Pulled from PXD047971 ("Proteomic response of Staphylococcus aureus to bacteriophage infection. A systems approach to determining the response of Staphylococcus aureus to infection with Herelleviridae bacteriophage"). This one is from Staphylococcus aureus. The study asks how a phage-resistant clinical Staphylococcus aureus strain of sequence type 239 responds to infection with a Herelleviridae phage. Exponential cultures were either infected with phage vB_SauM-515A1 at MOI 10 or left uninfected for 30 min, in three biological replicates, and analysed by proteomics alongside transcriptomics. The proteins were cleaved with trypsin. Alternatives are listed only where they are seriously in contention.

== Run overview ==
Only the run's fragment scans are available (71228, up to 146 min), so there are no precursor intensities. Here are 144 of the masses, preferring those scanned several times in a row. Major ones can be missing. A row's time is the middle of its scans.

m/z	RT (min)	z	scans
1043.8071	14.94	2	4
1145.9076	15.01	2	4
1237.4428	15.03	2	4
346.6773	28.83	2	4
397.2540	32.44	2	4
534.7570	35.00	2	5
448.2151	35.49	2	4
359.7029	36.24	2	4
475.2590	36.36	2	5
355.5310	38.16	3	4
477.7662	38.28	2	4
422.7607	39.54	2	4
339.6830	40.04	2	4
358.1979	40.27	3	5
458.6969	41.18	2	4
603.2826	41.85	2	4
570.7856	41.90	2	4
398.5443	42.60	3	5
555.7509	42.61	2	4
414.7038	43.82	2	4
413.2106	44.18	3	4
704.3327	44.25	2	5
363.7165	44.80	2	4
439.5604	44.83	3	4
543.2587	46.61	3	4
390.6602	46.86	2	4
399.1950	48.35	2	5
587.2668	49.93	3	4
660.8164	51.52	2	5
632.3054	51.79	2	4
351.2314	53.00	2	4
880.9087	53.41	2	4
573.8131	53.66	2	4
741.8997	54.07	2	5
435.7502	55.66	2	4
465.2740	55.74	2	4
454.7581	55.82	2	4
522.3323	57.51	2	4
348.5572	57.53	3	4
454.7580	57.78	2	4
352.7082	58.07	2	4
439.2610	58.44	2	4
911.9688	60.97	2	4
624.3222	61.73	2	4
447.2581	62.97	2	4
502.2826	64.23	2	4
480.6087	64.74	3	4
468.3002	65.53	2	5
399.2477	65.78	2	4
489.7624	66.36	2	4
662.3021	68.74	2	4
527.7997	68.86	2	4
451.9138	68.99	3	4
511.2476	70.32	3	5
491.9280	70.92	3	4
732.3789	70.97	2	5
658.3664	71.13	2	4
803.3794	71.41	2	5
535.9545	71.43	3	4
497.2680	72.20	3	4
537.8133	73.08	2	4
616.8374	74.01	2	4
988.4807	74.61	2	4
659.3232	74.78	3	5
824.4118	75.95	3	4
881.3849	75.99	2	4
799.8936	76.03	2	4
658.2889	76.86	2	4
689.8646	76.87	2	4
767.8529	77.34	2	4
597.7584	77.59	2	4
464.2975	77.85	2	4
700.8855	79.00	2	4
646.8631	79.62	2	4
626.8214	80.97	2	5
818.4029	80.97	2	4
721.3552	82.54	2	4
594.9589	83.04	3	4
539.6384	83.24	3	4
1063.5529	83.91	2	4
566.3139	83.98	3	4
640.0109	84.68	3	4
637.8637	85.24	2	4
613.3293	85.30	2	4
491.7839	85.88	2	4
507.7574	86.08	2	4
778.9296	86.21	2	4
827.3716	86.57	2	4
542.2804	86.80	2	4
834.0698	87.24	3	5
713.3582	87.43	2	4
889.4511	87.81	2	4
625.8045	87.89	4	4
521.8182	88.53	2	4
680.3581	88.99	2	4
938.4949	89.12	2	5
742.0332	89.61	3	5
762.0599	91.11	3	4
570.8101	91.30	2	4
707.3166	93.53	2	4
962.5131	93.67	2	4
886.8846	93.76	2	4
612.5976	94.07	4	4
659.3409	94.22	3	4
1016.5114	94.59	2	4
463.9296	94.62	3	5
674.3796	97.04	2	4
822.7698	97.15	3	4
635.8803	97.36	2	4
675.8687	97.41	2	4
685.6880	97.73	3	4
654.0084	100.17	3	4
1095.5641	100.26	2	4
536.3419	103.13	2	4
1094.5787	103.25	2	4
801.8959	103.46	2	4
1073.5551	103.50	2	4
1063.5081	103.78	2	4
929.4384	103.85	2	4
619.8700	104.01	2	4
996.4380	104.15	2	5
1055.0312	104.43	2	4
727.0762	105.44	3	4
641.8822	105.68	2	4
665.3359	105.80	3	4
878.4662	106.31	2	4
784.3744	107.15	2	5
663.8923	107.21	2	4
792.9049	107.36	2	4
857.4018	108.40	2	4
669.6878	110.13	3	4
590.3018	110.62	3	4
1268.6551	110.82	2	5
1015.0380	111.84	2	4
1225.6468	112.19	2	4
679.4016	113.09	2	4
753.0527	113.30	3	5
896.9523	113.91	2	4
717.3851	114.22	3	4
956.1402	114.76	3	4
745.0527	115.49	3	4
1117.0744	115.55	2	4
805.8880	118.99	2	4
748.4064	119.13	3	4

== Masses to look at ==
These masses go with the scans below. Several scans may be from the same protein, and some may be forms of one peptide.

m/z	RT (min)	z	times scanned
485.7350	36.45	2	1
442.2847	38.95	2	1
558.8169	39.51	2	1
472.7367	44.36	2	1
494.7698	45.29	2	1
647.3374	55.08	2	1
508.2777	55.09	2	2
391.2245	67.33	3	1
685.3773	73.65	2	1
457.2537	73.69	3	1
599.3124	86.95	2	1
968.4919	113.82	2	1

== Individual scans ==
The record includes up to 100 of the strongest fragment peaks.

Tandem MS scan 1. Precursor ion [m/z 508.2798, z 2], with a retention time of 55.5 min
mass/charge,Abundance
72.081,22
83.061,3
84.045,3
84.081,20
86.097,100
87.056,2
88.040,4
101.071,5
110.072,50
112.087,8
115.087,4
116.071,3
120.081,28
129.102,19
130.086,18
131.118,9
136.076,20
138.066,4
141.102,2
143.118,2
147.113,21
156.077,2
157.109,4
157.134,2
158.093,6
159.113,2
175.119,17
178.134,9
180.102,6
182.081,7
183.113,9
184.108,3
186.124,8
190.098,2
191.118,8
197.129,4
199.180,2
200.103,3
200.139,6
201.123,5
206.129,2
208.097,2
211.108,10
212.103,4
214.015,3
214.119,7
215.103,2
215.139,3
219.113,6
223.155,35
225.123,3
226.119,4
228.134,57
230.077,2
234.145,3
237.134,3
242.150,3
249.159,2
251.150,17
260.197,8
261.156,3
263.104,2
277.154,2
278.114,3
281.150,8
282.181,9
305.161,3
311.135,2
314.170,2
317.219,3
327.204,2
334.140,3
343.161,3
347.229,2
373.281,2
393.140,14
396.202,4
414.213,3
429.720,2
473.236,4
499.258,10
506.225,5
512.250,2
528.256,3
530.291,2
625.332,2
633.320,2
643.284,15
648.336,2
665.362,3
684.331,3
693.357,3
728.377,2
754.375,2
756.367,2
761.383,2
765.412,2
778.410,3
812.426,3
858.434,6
Annotation: imm L/I at 86.097; imm H at 110.072; a2+ at 223.155; y1+ at 147.113; imm K-NH3 at 84.081; imm Y at 136.076; y1-H2O+ at 129.102; y1-NH3+ at 130.086; b2+ at 251.150; b5+ at 643.284; internal YND at 393.140; y2+ at 260.197; internal IYND at 506.225; imm D at 88.040; b3-H2O+ at 396.202; b4+ at 528.256; b3+ at 414.213; internal NDI at 343.161; b6+ at 756.367; y3+ at 373.281; y6+ at 765.412; a6+ at 728.377; imm N at 87.056
Top hit: HIYNDILK
Posterior probability: 0.98
From: Teichoic acid D-alanine hydrolase (fmtA, O50608)

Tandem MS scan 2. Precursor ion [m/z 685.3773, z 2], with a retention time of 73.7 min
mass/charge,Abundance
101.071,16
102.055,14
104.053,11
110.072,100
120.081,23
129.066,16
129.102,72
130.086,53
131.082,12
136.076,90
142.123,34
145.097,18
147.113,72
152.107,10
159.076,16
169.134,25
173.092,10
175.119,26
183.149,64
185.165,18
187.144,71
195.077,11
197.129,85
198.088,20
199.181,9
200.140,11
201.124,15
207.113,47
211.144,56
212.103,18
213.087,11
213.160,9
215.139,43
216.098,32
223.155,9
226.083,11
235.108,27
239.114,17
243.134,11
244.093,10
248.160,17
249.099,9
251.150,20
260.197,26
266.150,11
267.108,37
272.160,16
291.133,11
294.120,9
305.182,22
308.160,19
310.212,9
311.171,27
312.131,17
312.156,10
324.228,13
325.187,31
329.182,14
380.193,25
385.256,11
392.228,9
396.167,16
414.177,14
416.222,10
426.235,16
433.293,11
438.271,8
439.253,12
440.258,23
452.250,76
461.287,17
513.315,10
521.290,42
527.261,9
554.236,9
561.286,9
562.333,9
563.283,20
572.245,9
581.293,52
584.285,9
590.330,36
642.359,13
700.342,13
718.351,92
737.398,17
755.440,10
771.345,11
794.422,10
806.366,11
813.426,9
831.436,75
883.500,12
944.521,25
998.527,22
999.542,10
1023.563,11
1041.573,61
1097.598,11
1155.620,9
Annotation: imm H at 110.072; y6+ at 718.351; b2-H2O+ at 197.129; y4+ at 452.250; y7+ at 831.436; y1+ at 147.113; y1-H2O+ at 129.102; a2+ at 187.144; internal PL-CO at 183.149; y9+ at 1041.573; internal PL at 211.144; y1-NH3+ at 130.086; y5+ at 581.293; b2+ at 215.139; y9++ at 521.290; internal HE at 267.108; internal PLLHE at 590.330; internal TN at 216.098; internal NPL at 325.187; b3-H2O+ at 311.171; y8+ at 944.521; internal LHE at 380.193; imm F at 120.081; y3+ at 305.182; internal LH at 251.150; y5-H2O+ at 563.283; internal TN-H2O at 198.088; internal NP at 212.103; internal HE-CO at 239.114; internal PLLHEF at 737.398; y2+ at 248.160; internal PLLH at 461.287; b4+ at 426.235; internal GT at 159.076; internal HEF-H2O at 396.167; internal HEF at 414.177; b3+ at 329.182; imm E at 102.055; internal PLL at 324.228; y6-H2O+ at 700.342; internal GT-CO at 131.082; y9-H2O+ at 1023.563; b3-NH3+ at 312.156; y7++ at 416.222; y10+ at 1155.620; internal HE-H2O at 249.099; y7-H2O+ at 813.426; internal LH-CO at 223.155; internal LHEF at 527.261; internal NPLL at 438.271
Top hit: ITNPLLHEFGTK
Posterior probability: 0.99
From: Teichoic acid D-alanine hydrolase (fmtA, O50608)

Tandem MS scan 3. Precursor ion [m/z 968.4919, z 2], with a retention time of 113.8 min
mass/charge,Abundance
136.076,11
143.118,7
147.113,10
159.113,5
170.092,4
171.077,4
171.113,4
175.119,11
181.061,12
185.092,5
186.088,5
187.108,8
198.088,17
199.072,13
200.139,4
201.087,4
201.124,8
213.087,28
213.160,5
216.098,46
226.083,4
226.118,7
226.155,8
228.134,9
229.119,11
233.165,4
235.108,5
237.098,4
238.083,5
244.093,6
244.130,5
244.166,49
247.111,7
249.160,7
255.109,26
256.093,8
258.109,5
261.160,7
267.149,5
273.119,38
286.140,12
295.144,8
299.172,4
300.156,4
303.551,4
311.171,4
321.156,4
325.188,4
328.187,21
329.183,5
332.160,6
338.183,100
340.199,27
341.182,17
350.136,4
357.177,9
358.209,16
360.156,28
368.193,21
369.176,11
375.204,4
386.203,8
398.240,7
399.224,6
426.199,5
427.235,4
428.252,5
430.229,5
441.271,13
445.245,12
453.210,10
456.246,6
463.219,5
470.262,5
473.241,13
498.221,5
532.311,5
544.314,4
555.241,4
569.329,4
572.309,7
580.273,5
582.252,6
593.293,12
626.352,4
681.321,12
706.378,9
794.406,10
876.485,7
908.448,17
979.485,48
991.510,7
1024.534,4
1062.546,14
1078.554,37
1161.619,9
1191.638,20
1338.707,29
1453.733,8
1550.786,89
Annotation: y2+ at 338.183; y13+ at 1550.786; y8+ at 979.485; b2+ at 216.098; b3+ at 273.119; y9+ at 1078.554; y11+ at 1338.707; internal PDF at 360.156; internal PD at 213.087; b3-H2O+ at 255.109; b4-H2O+ at 368.193; y10+ at 1191.638; y7+ at 908.448; b2-H2O+ at 198.088; a4+ at 358.209; internal LPDF at 473.241; b2-NH3+ at 199.072; y5+ at 681.321; y1+ at 175.119; imm Y at 136.076; internal VE at 229.119; b4-NH3+ at 369.176; y6+ at 794.406; y3+ at 453.210; internal NL at 228.134; b4+ at 386.203; b3-NH3+ at 256.093; internal VE-CO at 201.124; y12+ at 1453.733; internal FL at 261.160; internal GL-CO at 143.118; internal PDFLV at 572.309; internal LVAN at 398.240; y4+ at 582.252; internal NLVE at 456.246; internal PD-CO at 185.092; b6-H2O+ at 580.273; internal LV at 213.160; internal AN at 186.088; y2-NH3+ at 321.156; internal ANL at 299.172; internal GL at 171.113; internal FL-CO at 233.165; internal NL-CO at 200.139
Top hit: QSGLPDFLVANLVEDYR
Posterior probability: 0.99
From: ATP-dependent DNA helicase RecG (recG, P64324)
Probable co-eluting peptide: GVSVEAELGTVGGQEDDVVADGIIYADPK, 3+, precursor 968.48. Ions: y1+ at 147.113; b3+ at 244.130; y2+ at 244.166; y4+ at 430.229; y5+ at 593.293; y6+ at 706.378; y8+ at 876.485; y9+ at 991.510; y10+ at 1062.546; y11+ at 1161.619

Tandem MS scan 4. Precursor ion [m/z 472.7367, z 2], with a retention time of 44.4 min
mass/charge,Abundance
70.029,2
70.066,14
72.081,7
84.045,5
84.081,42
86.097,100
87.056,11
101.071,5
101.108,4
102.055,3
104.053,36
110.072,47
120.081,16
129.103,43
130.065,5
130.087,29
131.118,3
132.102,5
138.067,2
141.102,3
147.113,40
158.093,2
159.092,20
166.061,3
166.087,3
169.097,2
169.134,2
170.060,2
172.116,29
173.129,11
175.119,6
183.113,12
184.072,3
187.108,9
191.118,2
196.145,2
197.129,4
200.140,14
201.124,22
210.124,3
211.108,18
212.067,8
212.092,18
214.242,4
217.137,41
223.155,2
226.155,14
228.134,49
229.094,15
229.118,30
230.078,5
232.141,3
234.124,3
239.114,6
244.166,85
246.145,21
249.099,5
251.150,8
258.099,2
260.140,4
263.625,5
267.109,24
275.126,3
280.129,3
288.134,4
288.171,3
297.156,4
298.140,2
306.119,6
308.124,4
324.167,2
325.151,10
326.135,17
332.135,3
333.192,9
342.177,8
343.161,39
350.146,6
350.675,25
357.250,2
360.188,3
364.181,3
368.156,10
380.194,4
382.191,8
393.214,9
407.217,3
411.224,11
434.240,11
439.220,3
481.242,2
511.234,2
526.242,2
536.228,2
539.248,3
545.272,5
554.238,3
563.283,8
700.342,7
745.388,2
Annotation: imm L/I at 86.097; imm H at 110.072; y1-H2O+ at 129.103; imm K-NH3 at 84.081; a2+ at 217.137; y1+ at 147.113; imm M at 104.053; y1-NH3+ at 130.087; y5++ at 350.675; imm W at 159.092; y3+ at 434.240; internal HET at 368.156; y2+ at 333.192; b3+ at 382.191; y4+ at 563.283; y5+ at 700.342; internal HET-H2O at 350.146; y4-H2O+ at 545.272; imm E-H2O at 84.045; internal LHE at 380.194; imm K at 101.108; y6++ at 407.217; b3-H2O+ at 364.181; imm E at 102.055; internal HETW at 554.238; b4+ at 511.234; internal LHET at 481.242
Top hit: MLHETWK
Posterior probability: 0.99
From: YozC (GAY51_08195, A0A6A9GTU8)

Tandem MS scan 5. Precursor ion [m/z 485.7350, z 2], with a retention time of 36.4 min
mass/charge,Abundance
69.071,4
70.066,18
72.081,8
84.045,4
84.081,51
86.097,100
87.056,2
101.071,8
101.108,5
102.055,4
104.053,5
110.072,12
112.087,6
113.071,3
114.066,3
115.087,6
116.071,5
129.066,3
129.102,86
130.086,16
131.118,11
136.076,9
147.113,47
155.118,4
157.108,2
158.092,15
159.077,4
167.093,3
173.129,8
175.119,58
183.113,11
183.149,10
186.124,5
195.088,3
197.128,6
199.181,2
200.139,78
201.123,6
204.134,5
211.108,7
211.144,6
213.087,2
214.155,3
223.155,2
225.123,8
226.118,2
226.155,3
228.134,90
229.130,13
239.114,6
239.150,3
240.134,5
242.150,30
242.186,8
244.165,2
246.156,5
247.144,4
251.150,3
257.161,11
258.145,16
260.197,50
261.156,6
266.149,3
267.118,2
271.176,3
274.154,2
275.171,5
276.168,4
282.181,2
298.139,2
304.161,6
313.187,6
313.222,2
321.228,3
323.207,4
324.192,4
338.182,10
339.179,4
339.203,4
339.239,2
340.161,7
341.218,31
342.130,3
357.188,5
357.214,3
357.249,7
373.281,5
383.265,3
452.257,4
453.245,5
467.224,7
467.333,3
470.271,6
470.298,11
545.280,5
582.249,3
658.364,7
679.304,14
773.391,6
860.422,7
Annotation: y1+ at 175.119; imm K-NH3 at 84.081; imm P at 70.066; y1-NH3+ at 158.092; y5+ at 679.304; y2+ at 338.182; imm Y at 136.076; y3+ at 467.224; imm R-NH3 at 112.087; a1+ at 101.108; imm E at 102.055; imm E-H2O at 84.045; y4+ at 582.249; b2-H2O+ at 274.154; y1-H2O+ at 157.108
Top hit: KYPDEYR
Posterior probability: 0.90
From: a variant or close relative of Teichoic acid D-alanine hydrolase (fmtA, O50608)

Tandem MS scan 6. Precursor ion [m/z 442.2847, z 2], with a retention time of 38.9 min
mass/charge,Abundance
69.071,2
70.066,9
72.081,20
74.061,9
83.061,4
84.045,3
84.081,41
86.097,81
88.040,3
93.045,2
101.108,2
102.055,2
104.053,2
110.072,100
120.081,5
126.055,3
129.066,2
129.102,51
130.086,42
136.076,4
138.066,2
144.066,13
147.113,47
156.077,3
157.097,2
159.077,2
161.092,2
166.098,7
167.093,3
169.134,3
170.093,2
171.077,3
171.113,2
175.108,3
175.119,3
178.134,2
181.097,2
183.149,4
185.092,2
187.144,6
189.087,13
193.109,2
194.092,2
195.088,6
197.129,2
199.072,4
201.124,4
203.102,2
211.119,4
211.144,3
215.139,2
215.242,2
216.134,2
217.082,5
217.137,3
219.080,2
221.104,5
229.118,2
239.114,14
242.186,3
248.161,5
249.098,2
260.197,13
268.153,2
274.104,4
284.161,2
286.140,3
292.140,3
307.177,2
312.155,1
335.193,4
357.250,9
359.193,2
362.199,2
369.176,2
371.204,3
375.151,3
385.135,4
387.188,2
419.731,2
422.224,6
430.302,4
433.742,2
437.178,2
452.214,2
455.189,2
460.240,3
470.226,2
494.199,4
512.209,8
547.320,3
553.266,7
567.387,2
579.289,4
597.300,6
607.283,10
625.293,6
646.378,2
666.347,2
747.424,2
Annotation: imm L/I at 86.097; y1-H2O+ at 129.102; y1+ at 147.113; y1-NH3+ at 130.086; imm K-NH3 at 84.081; y2+ at 260.197; b2+ at 189.087; y3+ at 357.250; a1+ at 74.061; imm P at 70.066; b2-H2O+ at 171.077; y2-H2O+ at 242.186; a2+ at 161.092; y5+ at 567.387; imm K at 101.108
Top hit: TSKPIPLK
Posterior probability: 0.65
From: Teichoic acid D-alanine hydrolase (fmtA, O50608), if the peptide is right

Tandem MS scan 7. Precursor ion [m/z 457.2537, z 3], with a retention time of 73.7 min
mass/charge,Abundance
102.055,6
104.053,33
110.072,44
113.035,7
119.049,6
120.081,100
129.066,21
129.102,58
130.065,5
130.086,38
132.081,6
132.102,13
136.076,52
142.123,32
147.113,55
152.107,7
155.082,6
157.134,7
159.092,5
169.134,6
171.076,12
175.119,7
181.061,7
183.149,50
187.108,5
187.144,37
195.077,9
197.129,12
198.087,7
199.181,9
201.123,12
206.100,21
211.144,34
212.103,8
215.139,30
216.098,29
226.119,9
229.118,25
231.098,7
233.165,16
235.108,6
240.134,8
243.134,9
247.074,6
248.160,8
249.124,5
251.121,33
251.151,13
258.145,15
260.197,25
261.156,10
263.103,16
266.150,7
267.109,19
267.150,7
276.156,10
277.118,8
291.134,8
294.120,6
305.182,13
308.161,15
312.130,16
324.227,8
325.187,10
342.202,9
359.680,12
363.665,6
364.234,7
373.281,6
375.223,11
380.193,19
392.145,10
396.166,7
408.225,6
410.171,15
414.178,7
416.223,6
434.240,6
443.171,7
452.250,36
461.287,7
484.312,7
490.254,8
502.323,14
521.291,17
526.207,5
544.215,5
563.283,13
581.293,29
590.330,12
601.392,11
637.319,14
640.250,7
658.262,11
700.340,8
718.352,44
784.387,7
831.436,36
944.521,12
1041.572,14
The same neutral mass as scan 2, at another charge and at about the same time. Recurring here: scan 2's y4+, y5+, y6+, y7+, y7++, y8+, y9+ and y9++.
Annotation: imm F at 120.081; y1-H2O+ at 129.102; y1+ at 147.113; y6+ at 718.352; imm H at 110.072; y1-NH3+ at 130.086; a2+ at 187.144; y7+ at 831.436; y4+ at 452.250; b2+ at 215.139; y5+ at 581.293; internal LHE at 380.193; y9++ at 521.291; y9+ at 1041.572; y5-H2O+ at 563.283; y3+ at 305.182; y6++ at 359.680; y8+ at 944.521; b2-H2O+ at 197.129; internal PLLHE at 590.330; internal NPL at 325.187; y6-H2O+ at 700.340; internal PLL at 324.227; y2+ at 248.160; internal LLH at 364.234; internal HEF at 414.178; internal HEF-H2O at 396.166; internal PLLH at 461.287; y7++ at 416.223; imm E at 102.055; b4-H2O+ at 408.225; y4-H2O+ at 434.240
Top hit: ITNPLLHEFGTK
Posterior probability: 0.99
From: Teichoic acid D-alanine hydrolase (fmtA, O50608)

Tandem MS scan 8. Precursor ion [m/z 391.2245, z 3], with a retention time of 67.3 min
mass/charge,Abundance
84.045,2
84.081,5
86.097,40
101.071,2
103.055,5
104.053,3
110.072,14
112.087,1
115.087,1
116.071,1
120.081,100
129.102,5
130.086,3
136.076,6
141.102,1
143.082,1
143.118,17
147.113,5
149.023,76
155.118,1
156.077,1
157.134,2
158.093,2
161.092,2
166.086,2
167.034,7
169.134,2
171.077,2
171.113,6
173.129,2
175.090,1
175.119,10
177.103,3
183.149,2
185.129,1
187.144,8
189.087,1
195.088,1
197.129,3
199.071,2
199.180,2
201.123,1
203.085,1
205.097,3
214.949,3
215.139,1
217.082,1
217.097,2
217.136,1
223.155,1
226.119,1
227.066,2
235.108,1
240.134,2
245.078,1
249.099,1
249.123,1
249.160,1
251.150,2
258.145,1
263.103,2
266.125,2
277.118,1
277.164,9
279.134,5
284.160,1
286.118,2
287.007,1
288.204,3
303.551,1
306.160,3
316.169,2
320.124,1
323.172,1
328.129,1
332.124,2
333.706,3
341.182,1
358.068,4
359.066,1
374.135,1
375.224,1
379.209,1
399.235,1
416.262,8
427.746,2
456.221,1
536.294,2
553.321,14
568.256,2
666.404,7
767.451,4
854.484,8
Annotation: imm F at 120.081; imm L/I at 86.097; internal GL-CO at 143.118; y4+ at 553.321; imm H at 110.072; y1+ at 175.119; y4++ at 277.164; y7+ at 854.484; internal TL-CO at 187.144; y3+ at 416.262; y5+ at 666.404; internal GL at 171.113; y6+ at 767.451; y2+ at 288.204; a2+ at 177.103; b2+ at 205.097; internal TL-H2O at 197.129; y5++ at 333.706; y7++ at 427.746; internal HQ at 266.125; imm Q at 101.071; imm Q-NH3 at 84.045; y4-NH3+ at 536.294; internal LH at 251.150; internal GLS-H2O at 240.134; y1-NH3+ at 158.093; internal ST-H2O at 171.077; internal ST-CO at 161.092; internal LS-CO at 173.129; internal LHQ at 379.209; imm R-NH3 at 112.087; internal GLS at 258.145; internal LS at 201.123; y3-NH3+ at 399.235; internal LH-CO at 223.155; internal ST at 189.087; internal TL at 215.139; y6-H2O++ at 375.224
Top hit: FGLSTLHQLR
Posterior probability: 0.99
From: ATP-dependent DNA helicase RecG (recG, P64324)

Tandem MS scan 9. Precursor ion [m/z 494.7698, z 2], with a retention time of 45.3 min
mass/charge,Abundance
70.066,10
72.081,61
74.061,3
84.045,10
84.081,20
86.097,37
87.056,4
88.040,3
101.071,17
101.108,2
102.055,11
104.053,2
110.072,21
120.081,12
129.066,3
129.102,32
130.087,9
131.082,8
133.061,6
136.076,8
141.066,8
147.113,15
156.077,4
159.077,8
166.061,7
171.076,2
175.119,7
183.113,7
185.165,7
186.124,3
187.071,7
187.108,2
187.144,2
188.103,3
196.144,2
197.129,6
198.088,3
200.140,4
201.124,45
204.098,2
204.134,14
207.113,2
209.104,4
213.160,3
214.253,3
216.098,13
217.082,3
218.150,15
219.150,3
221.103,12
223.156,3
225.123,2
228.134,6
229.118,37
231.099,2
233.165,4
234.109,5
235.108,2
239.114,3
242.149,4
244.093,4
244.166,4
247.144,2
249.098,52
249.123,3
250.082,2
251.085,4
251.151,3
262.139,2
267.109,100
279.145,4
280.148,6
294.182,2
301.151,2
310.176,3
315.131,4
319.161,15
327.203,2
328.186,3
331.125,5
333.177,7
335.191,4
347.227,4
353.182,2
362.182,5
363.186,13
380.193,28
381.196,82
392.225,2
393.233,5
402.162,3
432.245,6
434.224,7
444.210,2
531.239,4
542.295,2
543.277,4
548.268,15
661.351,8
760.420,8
Annotation: imm V at 72.081; a2+ at 201.124; imm L/I at 86.097; b2+ at 229.118; y1-H2O+ at 129.102; imm K-NH3 at 84.081; y1+ at 147.113; y2+ at 218.150; y5+ at 548.268; imm E at 102.055; imm E-H2O at 84.045; y1-NH3+ at 130.087; y6+ at 661.351; y7+ at 760.420; y4+ at 434.224; y3+ at 333.177; internal NTD at 331.125; y4-NH3++ at 209.104; imm N at 87.056; y5-NH3+ at 531.239; y2-H2O+ at 200.140; b3+ at 328.186; internal NTDA at 402.162; b3-H2O+ at 310.176; imm D at 88.040; imm T at 74.061; internal VIN at 327.203; imm K at 101.108; internal INTD at 444.210
Top hit: VEVINTDAK
Posterior probability: 0.99
From: YozC (GAY51_08195, A0A6A9GTU8)

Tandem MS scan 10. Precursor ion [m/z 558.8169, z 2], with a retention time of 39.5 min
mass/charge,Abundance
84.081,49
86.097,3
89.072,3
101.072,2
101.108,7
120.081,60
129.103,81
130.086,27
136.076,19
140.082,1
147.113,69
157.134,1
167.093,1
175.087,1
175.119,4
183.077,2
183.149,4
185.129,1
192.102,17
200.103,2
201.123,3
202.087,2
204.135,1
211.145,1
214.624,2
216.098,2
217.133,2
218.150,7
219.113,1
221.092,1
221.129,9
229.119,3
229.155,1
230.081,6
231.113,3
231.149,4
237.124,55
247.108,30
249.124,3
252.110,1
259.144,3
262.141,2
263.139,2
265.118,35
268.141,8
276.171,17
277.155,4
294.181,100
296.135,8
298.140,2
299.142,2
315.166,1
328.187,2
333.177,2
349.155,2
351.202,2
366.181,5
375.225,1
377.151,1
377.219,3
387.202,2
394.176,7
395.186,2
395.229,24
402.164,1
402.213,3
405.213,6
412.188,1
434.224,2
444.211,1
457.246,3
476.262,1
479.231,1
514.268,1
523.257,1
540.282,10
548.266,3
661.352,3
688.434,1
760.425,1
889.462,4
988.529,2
Compared with scan 9, the neutral mass is about 128.09 Da heavier. The peaks in common include that scan's y1+, y2+, y3+, y4+, y5+, y6+ and y7+.
Annotation: y1-H2O+ at 129.103; y1+ at 147.113; imm K-NH3 at 84.081; y1-NH3+ at 130.086; y2+ at 218.150; a1+ at 101.108; y8+ at 889.462; imm L/I at 86.097; y6+ at 661.352; y5+ at 548.266; y2-NH3+ at 201.123; y3+ at 333.177; y4+ at 434.224; y9+ at 988.529; y7+ at 760.425; y3-H2O+ at 315.166; b2-NH3+ at 211.145
Top hit: KVEVINTDAK
Posterior probability: 0.99
From: YozC (GAY51_08195, A0A6A9GTU8)

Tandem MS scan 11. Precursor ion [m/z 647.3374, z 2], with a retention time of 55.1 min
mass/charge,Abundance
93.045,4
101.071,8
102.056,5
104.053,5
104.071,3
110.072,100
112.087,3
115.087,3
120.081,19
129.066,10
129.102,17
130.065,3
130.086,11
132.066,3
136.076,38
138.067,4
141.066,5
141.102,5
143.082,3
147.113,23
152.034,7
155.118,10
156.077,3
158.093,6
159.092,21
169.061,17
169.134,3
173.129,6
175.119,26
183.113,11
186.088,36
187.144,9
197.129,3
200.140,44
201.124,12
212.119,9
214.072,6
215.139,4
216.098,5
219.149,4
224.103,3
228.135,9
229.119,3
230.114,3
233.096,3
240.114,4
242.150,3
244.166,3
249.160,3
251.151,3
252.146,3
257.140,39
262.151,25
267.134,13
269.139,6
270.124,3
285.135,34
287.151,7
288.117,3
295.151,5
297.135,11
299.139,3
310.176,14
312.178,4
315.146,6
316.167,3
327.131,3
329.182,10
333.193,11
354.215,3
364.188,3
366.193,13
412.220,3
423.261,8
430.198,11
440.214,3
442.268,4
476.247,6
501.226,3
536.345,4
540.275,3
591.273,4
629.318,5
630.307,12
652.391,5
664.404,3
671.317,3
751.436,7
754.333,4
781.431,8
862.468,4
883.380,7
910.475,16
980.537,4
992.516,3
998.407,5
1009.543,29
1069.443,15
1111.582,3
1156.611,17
Annotation: imm H at 110.072; a2+ at 257.140; b2+ at 285.135; y8+ at 1009.543; y1+ at 175.119; imm F at 120.081; y9+ at 1156.611; y7+ at 910.475; b3-H2O+ at 366.193; y6+ at 781.431; y1-NH3+ at 158.093; y2-NH3+ at 295.151; y5+ at 652.391; imm E at 102.056; y2+ at 312.178; y8-NH3+ at 992.516; imm R-NH3 at 112.087
Top hit: HFVEENLLHR
Posterior probability: 0.99
From: ATP-dependent DNA helicase RecG (recG, P64324)

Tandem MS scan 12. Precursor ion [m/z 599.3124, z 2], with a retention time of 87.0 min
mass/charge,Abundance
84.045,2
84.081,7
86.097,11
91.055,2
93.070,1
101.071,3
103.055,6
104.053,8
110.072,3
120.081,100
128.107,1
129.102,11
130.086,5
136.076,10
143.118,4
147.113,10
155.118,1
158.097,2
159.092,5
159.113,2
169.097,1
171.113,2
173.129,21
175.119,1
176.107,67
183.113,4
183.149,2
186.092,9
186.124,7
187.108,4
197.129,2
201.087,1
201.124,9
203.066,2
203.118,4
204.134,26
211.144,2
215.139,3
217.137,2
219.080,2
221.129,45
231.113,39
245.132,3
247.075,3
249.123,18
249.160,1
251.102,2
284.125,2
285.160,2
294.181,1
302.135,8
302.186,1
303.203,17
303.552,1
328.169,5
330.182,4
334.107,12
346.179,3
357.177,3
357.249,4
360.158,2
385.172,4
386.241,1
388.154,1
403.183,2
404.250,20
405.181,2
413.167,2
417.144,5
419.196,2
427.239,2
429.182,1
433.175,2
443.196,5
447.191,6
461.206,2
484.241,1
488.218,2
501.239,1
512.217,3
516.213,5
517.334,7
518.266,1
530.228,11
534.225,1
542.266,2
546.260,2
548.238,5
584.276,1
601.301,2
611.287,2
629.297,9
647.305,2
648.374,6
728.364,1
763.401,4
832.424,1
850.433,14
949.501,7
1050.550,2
Annotation: imm F at 120.081; a2+ at 221.129; b2-H2O+ at 231.113; y2+ at 204.134; internal TV-CO at 173.129; y4+ at 404.250; b2+ at 249.123; y3+ at 303.203; y8+ at 850.433; internal SDM at 334.107; y1-H2O+ at 129.102; imm L/I at 86.097; y1+ at 147.113; internal TV at 201.124; imm M at 104.053; internal VSD at 302.135; imm K-NH3 at 84.081; y9+ at 949.501; y2-H2O+ at 186.124; y5+ at 517.334; y6+ at 648.374; internal SDML at 447.191; internal MLT-H2O at 328.169; y1-NH3+ at 130.086; internal TV-H2O at 183.113; y2-NH3+ at 187.108; y7+ at 763.401; b3-H2O+ at 330.182; internal DM at 247.075; internal LT at 215.139; internal MLT at 346.179; internal ML at 245.132; internal DML at 360.158; internal VSDM at 433.175; internal ML-CO at 217.137; internal DMLT at 461.206; internal LT-H2O at 197.129; internal TVSD at 403.183; internal VSD-H2O at 284.125; internal DM-CO at 219.080; y10+ at 1050.550; internal SD at 203.066; y8-H2O+ at 832.424; y4-H2O+ at 386.241
Top hit: FTVSDMLTVGK
Posterior probability: 0.99
From: YozC (GAY51_08195, A0A6A9GTU8)

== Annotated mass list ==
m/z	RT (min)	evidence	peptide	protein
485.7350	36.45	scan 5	KYPDEYR	a variant or close relative of fmtA
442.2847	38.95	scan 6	TSKPIPLK (uncertain)	fmtA, if the peptide is right
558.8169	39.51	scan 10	KVEVINTDAK	YozC (A0A6A9GTU8)
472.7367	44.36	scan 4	MLHETWK	YozC (A0A6A9GTU8)
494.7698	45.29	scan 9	VEVINTDAK	YozC (A0A6A9GTU8)
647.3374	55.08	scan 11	HFVEENLLHR	recG
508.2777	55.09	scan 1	HIYNDILK	fmtA
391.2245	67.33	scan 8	FGLSTLHQLR	recG
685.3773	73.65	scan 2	ITNPLLHEFGTK	fmtA
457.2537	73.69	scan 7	ITNPLLHEFGTK	fmtA
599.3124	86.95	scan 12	FTVSDMLTVGK	YozC (A0A6A9GTU8)
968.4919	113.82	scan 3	QSGLPDFLVANLVEDYR	recG

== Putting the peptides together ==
- Scans 1, 2, 5 and 7: 3 peptides of Teichoic acid D-alanine hydrolase (fmtA, O50608) or of its close relatives. Scan 6 may belong here too.
- Scans 3, 8 and 11: 3 peptides of ATP-dependent DNA helicase RecG (recG, P64324). These scans cover residues 564-573, 630-646 and 674-683 of its 686 residues.
- Scans 4, 9, 10 and 12: 4 peptides of YozC (GAY51_08195, A0A6A9GTU8). These scans cover residues 1-7, 14-23 and 25-35 of its 67 residues.